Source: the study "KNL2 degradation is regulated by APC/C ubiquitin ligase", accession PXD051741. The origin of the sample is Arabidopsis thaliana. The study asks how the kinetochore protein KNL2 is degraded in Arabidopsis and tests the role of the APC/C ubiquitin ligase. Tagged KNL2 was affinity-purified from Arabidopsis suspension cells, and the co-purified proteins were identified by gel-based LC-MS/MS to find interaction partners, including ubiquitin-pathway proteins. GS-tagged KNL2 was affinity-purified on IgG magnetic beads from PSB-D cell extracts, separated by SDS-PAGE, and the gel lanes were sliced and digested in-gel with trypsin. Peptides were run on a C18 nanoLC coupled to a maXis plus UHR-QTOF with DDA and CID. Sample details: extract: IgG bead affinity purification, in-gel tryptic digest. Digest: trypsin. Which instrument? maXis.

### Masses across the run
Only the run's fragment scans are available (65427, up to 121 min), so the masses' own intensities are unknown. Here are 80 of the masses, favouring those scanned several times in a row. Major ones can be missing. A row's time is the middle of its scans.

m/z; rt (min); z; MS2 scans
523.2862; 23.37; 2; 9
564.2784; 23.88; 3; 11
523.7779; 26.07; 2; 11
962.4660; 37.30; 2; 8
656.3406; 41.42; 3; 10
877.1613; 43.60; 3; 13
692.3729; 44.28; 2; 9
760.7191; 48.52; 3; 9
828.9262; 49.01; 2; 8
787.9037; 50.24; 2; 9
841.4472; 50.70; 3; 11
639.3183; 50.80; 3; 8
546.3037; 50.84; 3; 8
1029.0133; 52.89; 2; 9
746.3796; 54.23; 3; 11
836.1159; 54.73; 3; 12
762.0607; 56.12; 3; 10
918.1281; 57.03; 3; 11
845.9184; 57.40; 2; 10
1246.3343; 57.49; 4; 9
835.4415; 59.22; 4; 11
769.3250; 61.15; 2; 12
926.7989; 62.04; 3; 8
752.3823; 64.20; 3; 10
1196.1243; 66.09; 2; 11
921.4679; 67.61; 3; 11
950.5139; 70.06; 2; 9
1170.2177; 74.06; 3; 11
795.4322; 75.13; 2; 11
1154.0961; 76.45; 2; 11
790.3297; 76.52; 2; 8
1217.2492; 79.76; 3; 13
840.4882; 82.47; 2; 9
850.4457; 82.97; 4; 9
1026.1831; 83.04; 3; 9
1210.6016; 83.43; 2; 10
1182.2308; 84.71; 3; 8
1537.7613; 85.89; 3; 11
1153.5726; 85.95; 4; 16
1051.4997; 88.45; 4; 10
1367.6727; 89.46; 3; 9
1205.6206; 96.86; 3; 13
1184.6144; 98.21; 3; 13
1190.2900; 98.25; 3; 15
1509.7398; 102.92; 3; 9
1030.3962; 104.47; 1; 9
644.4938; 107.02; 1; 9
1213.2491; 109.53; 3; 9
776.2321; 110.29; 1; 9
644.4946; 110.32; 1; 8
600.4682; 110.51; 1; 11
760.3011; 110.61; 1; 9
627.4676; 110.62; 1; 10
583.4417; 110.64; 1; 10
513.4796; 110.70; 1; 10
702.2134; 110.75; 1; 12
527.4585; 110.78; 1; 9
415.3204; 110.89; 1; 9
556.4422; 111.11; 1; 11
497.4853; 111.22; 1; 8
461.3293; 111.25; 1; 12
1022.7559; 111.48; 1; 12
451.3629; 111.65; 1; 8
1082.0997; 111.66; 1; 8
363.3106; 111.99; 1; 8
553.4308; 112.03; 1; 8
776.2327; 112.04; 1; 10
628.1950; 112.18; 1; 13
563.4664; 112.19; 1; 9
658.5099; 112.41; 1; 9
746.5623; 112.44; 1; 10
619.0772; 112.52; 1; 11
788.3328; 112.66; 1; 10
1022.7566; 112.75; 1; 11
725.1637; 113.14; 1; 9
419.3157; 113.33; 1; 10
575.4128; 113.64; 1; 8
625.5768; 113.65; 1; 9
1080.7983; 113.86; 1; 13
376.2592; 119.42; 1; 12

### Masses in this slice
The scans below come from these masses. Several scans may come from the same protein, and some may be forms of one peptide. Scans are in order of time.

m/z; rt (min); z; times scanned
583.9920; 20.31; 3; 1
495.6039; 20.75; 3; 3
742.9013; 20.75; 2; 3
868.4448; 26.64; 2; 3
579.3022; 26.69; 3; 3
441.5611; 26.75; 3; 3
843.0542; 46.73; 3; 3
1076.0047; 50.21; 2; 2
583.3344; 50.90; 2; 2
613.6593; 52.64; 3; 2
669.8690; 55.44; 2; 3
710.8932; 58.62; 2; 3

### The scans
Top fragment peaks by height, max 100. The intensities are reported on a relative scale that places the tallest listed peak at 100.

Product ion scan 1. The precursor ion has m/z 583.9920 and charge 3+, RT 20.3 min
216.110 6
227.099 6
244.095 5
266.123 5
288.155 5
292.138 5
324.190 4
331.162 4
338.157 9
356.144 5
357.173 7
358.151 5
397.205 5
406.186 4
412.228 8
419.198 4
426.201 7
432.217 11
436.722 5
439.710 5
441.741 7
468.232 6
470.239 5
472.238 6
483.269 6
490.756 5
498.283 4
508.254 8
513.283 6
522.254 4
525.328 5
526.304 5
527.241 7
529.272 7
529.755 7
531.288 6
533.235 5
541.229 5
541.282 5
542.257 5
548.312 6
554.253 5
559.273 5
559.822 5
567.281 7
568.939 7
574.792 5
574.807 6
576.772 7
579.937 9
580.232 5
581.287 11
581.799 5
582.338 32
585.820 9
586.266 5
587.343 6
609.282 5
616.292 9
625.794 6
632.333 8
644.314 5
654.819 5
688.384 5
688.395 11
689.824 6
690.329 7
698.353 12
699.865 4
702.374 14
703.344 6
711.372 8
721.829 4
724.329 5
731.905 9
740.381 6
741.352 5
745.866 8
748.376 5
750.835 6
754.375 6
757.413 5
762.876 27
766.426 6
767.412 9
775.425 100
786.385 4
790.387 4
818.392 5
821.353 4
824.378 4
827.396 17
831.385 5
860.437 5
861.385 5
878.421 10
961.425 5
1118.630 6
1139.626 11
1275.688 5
Match: SLSSTRPPQTLVAHQK
Conf.: very likely
Source protein: Midasin (MDN1, A0A1P8AUY4)
What each peak is: 288.155 b(3) | 357.173 b(4)-H2O | 412.228 y(3) | 432.217 int. SSTR | 483.269 y(4) | 559.822 y(10)++ | 582.338 y(5) | 632.333 b(6) | 688.395 y(12)++ | 711.372 b(7)-H2O | 731.905 y(13)++ | 766.426 y(14)-H2O++ | 775.425 y(14)++ | 1118.630 y(10)

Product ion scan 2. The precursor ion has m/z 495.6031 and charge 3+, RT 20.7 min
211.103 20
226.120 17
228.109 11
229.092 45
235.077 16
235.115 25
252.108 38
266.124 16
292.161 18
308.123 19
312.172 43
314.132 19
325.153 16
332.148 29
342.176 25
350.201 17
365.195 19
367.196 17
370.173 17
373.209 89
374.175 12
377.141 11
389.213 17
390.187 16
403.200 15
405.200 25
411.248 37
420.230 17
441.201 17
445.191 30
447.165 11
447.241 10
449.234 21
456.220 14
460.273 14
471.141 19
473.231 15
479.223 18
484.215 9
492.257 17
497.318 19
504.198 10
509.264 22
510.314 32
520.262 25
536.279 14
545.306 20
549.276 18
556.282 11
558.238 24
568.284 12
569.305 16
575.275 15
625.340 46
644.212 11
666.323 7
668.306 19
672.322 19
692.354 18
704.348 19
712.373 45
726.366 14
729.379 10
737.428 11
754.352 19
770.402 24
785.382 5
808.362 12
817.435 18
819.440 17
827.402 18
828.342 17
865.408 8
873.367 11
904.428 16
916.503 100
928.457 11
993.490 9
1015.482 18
Match: NINNIVLHGHPEK
Conf.: near certain
Source protein: Midasin (MDN1, A0A1P8AUY4)
What each peak is: 325.153 b(3)-NH3 | 332.148 int. HGH | 342.176 b(3) | 373.209 y(3) | 456.220 b(4) | 492.257 y(4)-H2O | 549.276 y(5)-H2O | 569.305 b(5) | 704.348 y(6) | 817.435 y(7) | 916.503 y(8)

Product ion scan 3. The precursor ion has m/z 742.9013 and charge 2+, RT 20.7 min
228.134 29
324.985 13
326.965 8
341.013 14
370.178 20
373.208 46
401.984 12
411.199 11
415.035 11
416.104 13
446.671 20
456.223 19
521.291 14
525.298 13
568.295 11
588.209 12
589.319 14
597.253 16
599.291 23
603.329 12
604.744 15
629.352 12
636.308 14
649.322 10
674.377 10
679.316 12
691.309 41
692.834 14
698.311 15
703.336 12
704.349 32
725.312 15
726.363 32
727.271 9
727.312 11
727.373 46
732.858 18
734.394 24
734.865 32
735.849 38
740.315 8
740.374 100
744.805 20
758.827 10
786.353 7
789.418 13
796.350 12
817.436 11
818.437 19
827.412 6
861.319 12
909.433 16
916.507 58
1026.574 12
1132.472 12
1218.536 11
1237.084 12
The same neutral mass as scan 2, in a different charge state and at about the same time. Shared peaks include that scan's b(4), y(3), y(6), y(7) and y(8).
Match: NINNIVLHGHPEK
Conf.: near certain
Source protein: Midasin (MDN1, A0A1P8AUY4)
What each peak is: 228.134 b(2) | 373.208 y(3) | 456.223 b(4) | 704.349 y(6) | 734.394 p-NH3++ | 817.436 y(7) | 916.507 y(8)

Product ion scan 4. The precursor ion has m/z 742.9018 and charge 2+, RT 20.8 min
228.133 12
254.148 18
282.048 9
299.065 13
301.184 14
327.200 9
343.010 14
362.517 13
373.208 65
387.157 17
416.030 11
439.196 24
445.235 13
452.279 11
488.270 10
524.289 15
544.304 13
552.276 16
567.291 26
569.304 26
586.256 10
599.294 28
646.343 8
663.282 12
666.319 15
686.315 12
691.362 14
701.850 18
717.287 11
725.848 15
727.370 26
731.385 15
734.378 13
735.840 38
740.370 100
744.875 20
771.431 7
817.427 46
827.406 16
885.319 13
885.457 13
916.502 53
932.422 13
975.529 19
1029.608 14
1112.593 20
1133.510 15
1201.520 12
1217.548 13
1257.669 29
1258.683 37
The same precursor as scan 3 and at about the same time. Recurring here: that scan's b(2), y(3), y(7) and y(8).
Match: NINNIVLHGHPEK
Conf.: near certain
Source protein: Midasin (MDN1, A0A1P8AUY4)
What each peak is: 228.133 b(2) | 327.200 int. NIV | 373.208 y(3) | 439.196 b(4)-NH3 | 488.270 b(9)++ | 552.276 b(5)-NH3 | 567.291 y(5) | 569.304 b(5) | 734.378 p-NH3++ | 817.427 y(7) | 916.502 y(8) | 975.529 b(9) | 1112.593 b(10) | 1257.669 y(11)

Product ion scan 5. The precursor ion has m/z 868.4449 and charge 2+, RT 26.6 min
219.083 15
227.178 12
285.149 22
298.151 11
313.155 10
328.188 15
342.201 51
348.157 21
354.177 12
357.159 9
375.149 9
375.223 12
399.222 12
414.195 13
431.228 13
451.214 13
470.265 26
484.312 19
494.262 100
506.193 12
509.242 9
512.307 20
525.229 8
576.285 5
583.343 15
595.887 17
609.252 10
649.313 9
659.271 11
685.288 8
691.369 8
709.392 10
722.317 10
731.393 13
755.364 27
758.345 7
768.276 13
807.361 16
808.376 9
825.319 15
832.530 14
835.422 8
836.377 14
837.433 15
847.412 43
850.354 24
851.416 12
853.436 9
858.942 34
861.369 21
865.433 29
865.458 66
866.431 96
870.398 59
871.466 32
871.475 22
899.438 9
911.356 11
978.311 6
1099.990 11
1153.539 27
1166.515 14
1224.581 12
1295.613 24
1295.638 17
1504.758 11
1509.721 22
Match: LIDVAASNDQSKPYSK
Conf.: near certain
Source protein: Midasin (MDN1, A0A1P8AUY4)
What each peak is: 227.178 b(2) | 328.188 int. IDV | 342.201 b(3) | 348.157 int. PYS | 399.222 int. IDVA | 484.312 a(5) | 494.262 y(4) | 512.307 b(5) | 583.343 b(6) | 691.369 y(6)-H2O | 709.392 y(6) | 755.364 y(14)++ | 837.433 y(7) | 899.438 b(9) | 1153.539 y(10) | 1224.581 y(11) | 1295.613 y(12) | 1509.721 y(14)

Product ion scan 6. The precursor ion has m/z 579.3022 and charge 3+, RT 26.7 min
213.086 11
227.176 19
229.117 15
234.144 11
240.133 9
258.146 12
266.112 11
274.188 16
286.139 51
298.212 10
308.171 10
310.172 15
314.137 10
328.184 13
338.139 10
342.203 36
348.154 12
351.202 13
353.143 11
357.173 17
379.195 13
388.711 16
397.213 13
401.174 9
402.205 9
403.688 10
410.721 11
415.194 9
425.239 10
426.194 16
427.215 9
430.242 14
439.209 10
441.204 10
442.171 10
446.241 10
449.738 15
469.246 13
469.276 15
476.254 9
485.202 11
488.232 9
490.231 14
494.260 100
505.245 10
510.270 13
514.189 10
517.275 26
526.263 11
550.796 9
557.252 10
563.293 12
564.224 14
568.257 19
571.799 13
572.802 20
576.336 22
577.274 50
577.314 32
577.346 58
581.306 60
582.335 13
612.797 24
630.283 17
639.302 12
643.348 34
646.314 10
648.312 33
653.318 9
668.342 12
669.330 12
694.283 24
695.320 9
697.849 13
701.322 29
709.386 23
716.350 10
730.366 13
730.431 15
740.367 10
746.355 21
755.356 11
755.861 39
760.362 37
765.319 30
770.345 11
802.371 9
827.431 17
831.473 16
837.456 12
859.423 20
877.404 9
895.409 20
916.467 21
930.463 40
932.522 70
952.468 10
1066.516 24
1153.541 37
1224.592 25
Same neutral mass as scan 5, in a different charge state and at about the same time. Shared peaks include scan 5's b(2), b(3), y(4), y(6), y(10), y(11) and y(14)++.
Match: LIDVAASNDQSKPYSK
Conf.: near certain
Source protein: Midasin (MDN1, A0A1P8AUY4)
What each peak is: 227.176 b(2) | 234.144 y(2) | 286.139 int. DVA | 328.184 int. IDV | 342.203 b(3) | 348.154 int. PYS | 357.173 int. DVAA | 379.195 y(3)-H2O | 397.213 y(3) | 410.721 y(7)-NH3++ | 476.254 y(4)-H2O | 494.260 y(4) | 577.274 y(10)++ | 612.797 y(11)++ | 639.302 y(12)-H2O++ | 648.312 y(12)++ | 697.849 y(13)++ | 709.386 y(6) | 746.355 y(14)-H2O++ | 755.356 y(14)++ | 837.456 y(7) | 952.468 y(8) | 1066.516 y(9) | 1153.541 y(10) | 1224.592 y(11)

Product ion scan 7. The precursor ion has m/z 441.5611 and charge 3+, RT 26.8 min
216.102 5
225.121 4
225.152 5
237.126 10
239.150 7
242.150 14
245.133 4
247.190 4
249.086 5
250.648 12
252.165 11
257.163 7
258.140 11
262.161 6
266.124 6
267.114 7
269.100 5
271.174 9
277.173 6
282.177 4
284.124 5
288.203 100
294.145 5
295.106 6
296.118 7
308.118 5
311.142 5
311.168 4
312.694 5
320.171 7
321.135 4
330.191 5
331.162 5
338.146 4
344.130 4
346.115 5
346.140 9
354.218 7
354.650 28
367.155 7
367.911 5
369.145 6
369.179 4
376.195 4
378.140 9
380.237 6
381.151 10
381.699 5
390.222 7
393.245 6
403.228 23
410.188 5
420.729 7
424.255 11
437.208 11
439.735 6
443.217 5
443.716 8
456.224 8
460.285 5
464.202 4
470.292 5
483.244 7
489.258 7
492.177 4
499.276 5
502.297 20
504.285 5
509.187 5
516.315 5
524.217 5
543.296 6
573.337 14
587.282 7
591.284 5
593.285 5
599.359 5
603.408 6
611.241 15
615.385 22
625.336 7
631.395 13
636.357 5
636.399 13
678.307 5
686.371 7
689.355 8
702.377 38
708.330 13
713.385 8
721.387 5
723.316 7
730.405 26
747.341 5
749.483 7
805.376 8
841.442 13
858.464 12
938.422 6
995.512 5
Match: PTEHQDLVDIR
Conf.: near certain
Source protein: Midasin (MDN1, A0A1P8AUY4)
What each peak is: 271.174 y(2)-NH3 | 288.203 y(2) | 346.140 b(6)-NH3++ | 354.650 b(6)++ | 381.151 int. HQD | 403.228 y(3) | 420.729 y(7)-H2O++ | 489.258 y(8)-H2O++ | 502.297 y(4) | 615.385 y(5) | 713.385 y(6)-NH3 | 730.405 y(6) | 841.442 y(7)-NH3 | 858.464 y(7) | 995.512 y(8)

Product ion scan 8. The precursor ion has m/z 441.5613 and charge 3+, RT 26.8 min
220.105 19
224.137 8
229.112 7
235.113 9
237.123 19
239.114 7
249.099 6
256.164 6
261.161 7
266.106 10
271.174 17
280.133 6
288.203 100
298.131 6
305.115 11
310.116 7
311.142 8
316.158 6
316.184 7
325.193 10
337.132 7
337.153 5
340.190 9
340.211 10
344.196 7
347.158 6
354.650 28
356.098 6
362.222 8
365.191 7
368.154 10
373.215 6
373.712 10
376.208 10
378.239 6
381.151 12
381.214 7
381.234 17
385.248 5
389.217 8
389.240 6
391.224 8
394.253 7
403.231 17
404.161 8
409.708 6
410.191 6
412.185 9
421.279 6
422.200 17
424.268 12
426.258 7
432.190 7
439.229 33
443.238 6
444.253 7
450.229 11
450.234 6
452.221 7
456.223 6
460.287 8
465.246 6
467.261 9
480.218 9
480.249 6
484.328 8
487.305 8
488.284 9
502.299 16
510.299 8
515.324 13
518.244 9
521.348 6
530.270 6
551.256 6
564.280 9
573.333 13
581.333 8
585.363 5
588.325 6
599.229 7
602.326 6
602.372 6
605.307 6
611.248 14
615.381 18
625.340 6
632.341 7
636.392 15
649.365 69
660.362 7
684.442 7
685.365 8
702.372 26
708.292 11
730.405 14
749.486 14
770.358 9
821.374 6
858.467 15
The same precursor as scan 7 and at about the same time. The peaks in common include that scan's b(6)++, y(2), y(3), y(4), y(5), y(6) and y(7).
Match: PTEHQDLVDIR
Conf.: near certain
Source protein: Midasin (MDN1, A0A1P8AUY4)
What each peak is: 271.174 y(2)-NH3 | 288.203 y(2) | 354.650 b(6)++ | 368.154 int. TEH | 381.151 int. HQD | 403.231 y(3) | 452.221 b(8)-NH3++ | 502.299 y(4) | 518.244 b(9)++ | 615.381 y(5) | 708.292 b(6) | 730.405 y(6) | 821.374 b(7) | 858.467 y(7)

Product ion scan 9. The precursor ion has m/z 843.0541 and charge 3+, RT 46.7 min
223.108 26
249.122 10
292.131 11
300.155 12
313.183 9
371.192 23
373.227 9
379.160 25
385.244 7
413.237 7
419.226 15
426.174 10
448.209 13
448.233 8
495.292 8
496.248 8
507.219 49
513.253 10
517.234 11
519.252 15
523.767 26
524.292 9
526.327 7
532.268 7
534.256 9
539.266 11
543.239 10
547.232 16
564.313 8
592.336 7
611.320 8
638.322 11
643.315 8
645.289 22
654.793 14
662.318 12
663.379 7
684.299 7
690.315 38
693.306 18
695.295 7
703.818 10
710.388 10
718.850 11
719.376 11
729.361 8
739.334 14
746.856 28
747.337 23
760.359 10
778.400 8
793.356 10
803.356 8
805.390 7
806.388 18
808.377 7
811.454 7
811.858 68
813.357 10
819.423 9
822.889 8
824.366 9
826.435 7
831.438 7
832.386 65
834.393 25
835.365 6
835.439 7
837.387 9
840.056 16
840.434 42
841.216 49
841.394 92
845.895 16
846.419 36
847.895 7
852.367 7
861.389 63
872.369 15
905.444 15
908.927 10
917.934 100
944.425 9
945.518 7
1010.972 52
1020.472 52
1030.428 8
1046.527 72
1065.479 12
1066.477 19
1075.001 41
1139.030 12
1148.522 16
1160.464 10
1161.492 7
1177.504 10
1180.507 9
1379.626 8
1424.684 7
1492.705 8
Match: SYQQWLVESNDNHTDVSTFTR
Conf.: near certain
Source protein: Midasin (MDN1, A0A1P8AUY4)
What each peak is: 223.108 a(2) | 379.160 b(3) | 507.219 b(4) | 524.292 y(4) | 532.268 y(9)++ | 611.320 y(5) | 693.306 b(5) | 695.295 y(12)-NH3++ | 703.818 y(12)++ | 710.388 y(6) | 747.337 y(13)++ | 803.356 y(14)-NH3++ | 806.388 b(6) | 808.377 y(7)-NH3 | 811.858 y(14)++ | 837.387 p-NH3+++ | 861.389 y(15)++ | 905.444 b(7) | 908.927 y(16)-H2O++ | 917.934 y(16)++ | 1010.972 y(17)++ | 1066.477 y(18)-NH3++ | 1075.001 y(18)++ | 1139.030 y(19)++

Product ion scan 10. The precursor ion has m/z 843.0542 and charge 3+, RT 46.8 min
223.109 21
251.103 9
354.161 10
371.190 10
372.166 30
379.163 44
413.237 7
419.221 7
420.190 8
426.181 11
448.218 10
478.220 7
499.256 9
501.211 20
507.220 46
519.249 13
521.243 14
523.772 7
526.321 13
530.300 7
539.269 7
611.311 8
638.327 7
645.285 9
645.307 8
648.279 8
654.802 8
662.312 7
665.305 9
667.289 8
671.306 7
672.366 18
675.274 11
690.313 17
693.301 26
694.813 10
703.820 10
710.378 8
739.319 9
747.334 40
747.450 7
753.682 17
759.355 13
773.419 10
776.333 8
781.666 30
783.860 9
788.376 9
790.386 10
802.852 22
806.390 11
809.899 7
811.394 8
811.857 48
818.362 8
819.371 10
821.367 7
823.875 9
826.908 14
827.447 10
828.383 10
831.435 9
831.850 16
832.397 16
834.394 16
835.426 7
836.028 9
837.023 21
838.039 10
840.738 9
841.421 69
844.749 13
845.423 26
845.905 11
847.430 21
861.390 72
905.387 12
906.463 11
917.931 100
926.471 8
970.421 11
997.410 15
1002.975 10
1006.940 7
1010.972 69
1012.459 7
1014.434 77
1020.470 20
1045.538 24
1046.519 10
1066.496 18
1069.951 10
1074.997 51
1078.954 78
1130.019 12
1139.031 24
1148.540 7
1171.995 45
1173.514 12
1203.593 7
Same precursor as scan 9 and at about the same time. Shared peaks include scan 9's y(12)++, y(13)++, y(14)++, y(15)++, y(16)++, y(17)++, y(18)++ and y(19)++.
Match: SYQQWLVESNDNHTDVSTFTR
Conf.: near certain
Source protein: Midasin (MDN1, A0A1P8AUY4)
What each peak is: 223.109 a(2) | 251.103 b(2) | 379.163 b(3) | 420.190 int. YQQ | 507.220 b(4) | 611.311 y(5) | 665.305 a(5) | 693.301 b(5) | 694.813 y(12)-H2O++ | 703.820 y(12)++ | 710.378 y(6) | 747.334 y(13)++ | 788.376 b(6)-H2O | 802.852 y(14)-H2O++ | 806.390 b(6) | 811.857 y(14)++ | 861.390 y(15)++ | 917.931 y(16)++ | 1010.972 y(17)++ | 1066.496 y(18)-NH3++ | 1074.997 y(18)++ | 1130.019 y(19)-H2O++ | 1139.031 y(19)++

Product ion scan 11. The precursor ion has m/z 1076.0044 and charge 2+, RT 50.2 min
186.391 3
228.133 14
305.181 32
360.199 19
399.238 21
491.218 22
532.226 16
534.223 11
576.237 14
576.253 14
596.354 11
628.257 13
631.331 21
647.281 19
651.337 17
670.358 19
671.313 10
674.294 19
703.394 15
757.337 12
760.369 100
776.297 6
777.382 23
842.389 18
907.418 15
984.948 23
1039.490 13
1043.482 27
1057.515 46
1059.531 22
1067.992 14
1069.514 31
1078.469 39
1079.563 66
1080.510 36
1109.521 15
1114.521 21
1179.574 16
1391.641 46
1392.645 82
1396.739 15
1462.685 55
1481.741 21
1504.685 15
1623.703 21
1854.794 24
Match: ALIGSSC[Carbamidomethyl]APDAANFENDLASK
Conf.: very likely
Source protein: Midasin (MDN1, A0A1P8AUY4)
What each peak is: 305.181 y(3) | 671.313 b(7)-H2O | 760.369 b(8) | 1043.482 b(11) | 1114.521 b(12) | 1179.574 y(11) | 1391.641 y(13) | 1462.685 y(14) | 1504.685 b(15)

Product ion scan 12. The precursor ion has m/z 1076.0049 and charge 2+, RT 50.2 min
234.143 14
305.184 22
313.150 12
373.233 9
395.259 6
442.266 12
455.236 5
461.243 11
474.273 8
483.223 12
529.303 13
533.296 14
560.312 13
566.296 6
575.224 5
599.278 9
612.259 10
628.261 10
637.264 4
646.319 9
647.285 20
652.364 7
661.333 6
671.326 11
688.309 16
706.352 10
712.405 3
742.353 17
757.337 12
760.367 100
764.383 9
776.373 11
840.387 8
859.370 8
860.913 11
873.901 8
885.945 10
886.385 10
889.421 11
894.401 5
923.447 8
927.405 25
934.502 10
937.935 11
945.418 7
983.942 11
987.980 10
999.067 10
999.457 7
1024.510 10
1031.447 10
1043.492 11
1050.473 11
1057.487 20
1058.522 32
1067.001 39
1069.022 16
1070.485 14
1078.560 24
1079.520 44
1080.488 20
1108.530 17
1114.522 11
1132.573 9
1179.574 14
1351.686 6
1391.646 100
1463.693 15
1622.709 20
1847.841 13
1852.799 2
The same precursor as scan 11 and at about the same time. Shared peaks include scan 11's b(8), b(11), b(12), y(3), y(11) and y(13).
Match: ALIGSSC[Carbamidomethyl]APDAANFENDLASK
Conf.: near certain
Source protein: Midasin (MDN1, A0A1P8AUY4)
What each peak is: 234.143 y(2) | 305.184 y(3) | 442.266 b(5) | 529.303 b(6) | 533.296 y(5) | 671.326 b(7)-H2O | 742.353 b(8)-H2O | 760.367 b(8) | 776.373 y(7) | 923.447 y(8) | 927.405 y(18)++ | 983.942 y(19)++ | 1043.492 b(11) | 1067.001 p-H2O++ | 1108.530 y(10) | 1114.522 b(12) | 1179.574 y(11) | 1391.646 y(13) | 1622.709 y(15)

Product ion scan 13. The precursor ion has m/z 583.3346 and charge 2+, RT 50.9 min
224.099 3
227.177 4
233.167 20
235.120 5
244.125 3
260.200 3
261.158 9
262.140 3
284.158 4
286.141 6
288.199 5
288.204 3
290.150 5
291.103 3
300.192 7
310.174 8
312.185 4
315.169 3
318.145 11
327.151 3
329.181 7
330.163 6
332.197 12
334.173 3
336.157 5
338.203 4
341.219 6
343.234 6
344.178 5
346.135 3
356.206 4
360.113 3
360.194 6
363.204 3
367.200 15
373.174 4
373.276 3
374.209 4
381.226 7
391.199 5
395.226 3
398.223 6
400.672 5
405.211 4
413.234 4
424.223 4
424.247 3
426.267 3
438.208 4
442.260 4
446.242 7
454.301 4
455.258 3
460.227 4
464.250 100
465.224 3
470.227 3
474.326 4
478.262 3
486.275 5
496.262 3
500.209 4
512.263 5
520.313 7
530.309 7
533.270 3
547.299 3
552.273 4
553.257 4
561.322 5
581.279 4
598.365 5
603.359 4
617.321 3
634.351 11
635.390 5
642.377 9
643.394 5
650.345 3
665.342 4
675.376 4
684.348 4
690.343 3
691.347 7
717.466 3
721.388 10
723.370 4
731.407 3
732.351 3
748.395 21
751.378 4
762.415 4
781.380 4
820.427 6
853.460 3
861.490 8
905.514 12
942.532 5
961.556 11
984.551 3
Match: FLALSGIPGYK
Conf.: near certain
Source protein: Midasin (MDN1, A0A1P8AUY4)
What each peak is: 233.167 a(2) | 261.158 b(2) | 310.174 y(2) | 318.145 int. PGY | 329.181 int. ALSG | 332.197 b(3) | 367.200 y(3) | 446.242 y(4)-H2O | 464.250 y(4) | 617.321 y(6)-NH3 | 634.351 y(6) | 721.388 y(7) | 905.514 y(9)

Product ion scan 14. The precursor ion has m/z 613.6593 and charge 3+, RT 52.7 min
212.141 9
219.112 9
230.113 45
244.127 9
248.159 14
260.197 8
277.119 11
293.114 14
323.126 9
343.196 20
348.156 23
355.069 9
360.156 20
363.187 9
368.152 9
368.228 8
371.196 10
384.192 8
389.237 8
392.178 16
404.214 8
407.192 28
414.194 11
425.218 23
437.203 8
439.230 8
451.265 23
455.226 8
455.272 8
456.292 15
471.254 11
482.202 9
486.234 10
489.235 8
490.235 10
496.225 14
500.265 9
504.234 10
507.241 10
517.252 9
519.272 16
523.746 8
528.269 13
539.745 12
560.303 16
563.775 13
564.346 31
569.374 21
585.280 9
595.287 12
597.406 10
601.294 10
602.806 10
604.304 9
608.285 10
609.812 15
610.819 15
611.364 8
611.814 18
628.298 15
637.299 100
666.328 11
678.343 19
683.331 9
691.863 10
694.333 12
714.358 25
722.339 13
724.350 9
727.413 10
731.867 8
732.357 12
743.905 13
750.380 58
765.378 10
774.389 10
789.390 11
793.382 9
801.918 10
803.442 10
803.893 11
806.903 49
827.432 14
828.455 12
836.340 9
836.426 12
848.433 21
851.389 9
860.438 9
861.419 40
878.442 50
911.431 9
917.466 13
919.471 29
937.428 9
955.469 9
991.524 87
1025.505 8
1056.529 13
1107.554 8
Match: LLWAIDAHASELGVDTK
Conf.: near certain
Source protein: Midasin (MDN1, A0A1P8AUY4)
What each peak is: 248.159 y(2) | 363.187 y(3) | 519.272 y(5) | 604.304 b(11)++ | 678.343 y(13)++ | 806.903 y(15)++ | 848.433 y(8) | 919.471 y(9) | 991.524 b(9) | 1056.529 y(10)

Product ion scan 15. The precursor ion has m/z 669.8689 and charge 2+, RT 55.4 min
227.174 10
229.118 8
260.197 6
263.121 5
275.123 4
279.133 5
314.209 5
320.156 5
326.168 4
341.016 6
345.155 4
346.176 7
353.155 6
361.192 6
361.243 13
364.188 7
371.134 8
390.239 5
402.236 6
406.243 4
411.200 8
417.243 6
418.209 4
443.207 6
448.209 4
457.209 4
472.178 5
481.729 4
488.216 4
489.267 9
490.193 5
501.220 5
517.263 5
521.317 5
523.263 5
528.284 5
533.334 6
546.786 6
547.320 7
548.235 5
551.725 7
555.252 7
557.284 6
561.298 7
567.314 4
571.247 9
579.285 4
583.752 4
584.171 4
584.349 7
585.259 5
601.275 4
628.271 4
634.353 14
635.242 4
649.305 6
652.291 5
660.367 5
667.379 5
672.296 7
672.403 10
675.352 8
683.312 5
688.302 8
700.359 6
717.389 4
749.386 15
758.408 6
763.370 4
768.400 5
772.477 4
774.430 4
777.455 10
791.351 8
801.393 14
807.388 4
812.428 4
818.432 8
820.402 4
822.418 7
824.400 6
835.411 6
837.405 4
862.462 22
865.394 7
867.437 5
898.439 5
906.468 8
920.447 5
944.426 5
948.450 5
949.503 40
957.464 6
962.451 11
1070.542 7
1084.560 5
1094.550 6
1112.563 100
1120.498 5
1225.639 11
Match: IIYSIDSWTLK
Conf.: near certain
Source protein: Midasin (MDN1, A0A1P8AUY4)
What each peak is: 227.174 b(2) | 260.197 y(2) | 346.176 int. IYS-H2O | 361.243 y(3) | 364.188 int. IYS | 390.239 b(3) | 490.193 int. DSWT | 547.320 y(4) | 634.353 y(5) | 749.386 y(6) | 862.462 y(7) | 949.503 y(8) | 1094.550 y(9)-H2O | 1112.563 y(9) | 1225.639 y(10)

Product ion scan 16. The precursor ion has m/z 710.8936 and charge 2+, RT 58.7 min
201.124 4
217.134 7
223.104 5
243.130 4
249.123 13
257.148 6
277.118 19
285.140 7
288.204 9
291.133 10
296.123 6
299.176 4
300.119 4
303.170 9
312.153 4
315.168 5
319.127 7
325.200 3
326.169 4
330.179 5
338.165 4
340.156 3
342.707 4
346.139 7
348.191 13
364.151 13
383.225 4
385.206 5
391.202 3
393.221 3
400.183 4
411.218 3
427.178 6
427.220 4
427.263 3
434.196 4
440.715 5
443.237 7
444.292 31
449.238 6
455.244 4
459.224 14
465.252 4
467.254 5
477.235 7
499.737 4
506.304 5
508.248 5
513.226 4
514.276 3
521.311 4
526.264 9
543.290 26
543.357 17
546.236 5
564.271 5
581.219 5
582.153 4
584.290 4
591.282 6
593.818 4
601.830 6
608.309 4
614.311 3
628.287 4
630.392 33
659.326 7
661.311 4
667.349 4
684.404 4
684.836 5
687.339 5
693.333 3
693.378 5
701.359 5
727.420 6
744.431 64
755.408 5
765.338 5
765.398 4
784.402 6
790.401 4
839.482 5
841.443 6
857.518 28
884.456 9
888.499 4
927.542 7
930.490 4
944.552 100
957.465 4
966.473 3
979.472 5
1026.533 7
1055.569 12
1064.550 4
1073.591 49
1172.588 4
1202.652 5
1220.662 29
Match: SLFESLNSVGVLR
Conf.: near certain
Source protein: Midasin (MDN1, A0A1P8AUY4)
What each peak is: 201.124 b(2) | 249.123 int. FE-CO | 277.118 int. FE | 288.204 y(2) | 315.168 int. SLN | 330.179 b(3)-H2O | 346.139 int. FES-H2O | 348.191 b(3) | 364.151 int. FES | 427.263 y(4)-NH3 | 444.292 y(4) | 449.238 a(4) | 459.224 b(4)-H2O | 477.235 b(4) | 543.357 y(5) | 564.271 b(5) | 601.830 y(11)-H2O++ | 630.392 y(6) | 744.431 y(7) | 857.518 y(8) | 944.552 y(9) | 1055.569 y(10)-H2O | 1073.591 y(10) | 1202.652 y(11)-H2O | 1220.662 y(11)

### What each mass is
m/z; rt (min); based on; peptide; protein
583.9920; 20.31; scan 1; SLSSTRPPQTLVAHQK; MDN1
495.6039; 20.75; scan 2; NINNIVLHGHPEK; MDN1
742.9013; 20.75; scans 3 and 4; NINNIVLHGHPEK; MDN1
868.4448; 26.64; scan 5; LIDVAASNDQSKPYSK; MDN1
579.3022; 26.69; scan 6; LIDVAASNDQSKPYSK; MDN1
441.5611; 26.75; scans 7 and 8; PTEHQDLVDIR; MDN1
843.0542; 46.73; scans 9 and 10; SYQQWLVESNDNHTDVSTFTR; MDN1
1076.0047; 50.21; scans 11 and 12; ALIGSSC[Carbamidomethyl]APDAANFENDLASK; MDN1
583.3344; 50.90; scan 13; FLALSGIPGYK; MDN1
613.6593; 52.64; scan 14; LLWAIDAHASELGVDTK; MDN1
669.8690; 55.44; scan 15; IIYSIDSWTLK; MDN1
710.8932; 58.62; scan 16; SLFESLNSVGVLR; MDN1

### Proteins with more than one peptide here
- Scans 1, 2, 3, 4, 5, 6, 7, 8, 9, 10, 11, 12, 13, 14, 15 and 16: 10 peptides of Midasin (MDN1, A0A1P8AUY4). These scans cover residues 2369-2379, 2536-2546, 2553-2573, 2658-2686, 2688-2708, 2790-2802, 2972-2982 and 2992-3024 of its 5400 residues.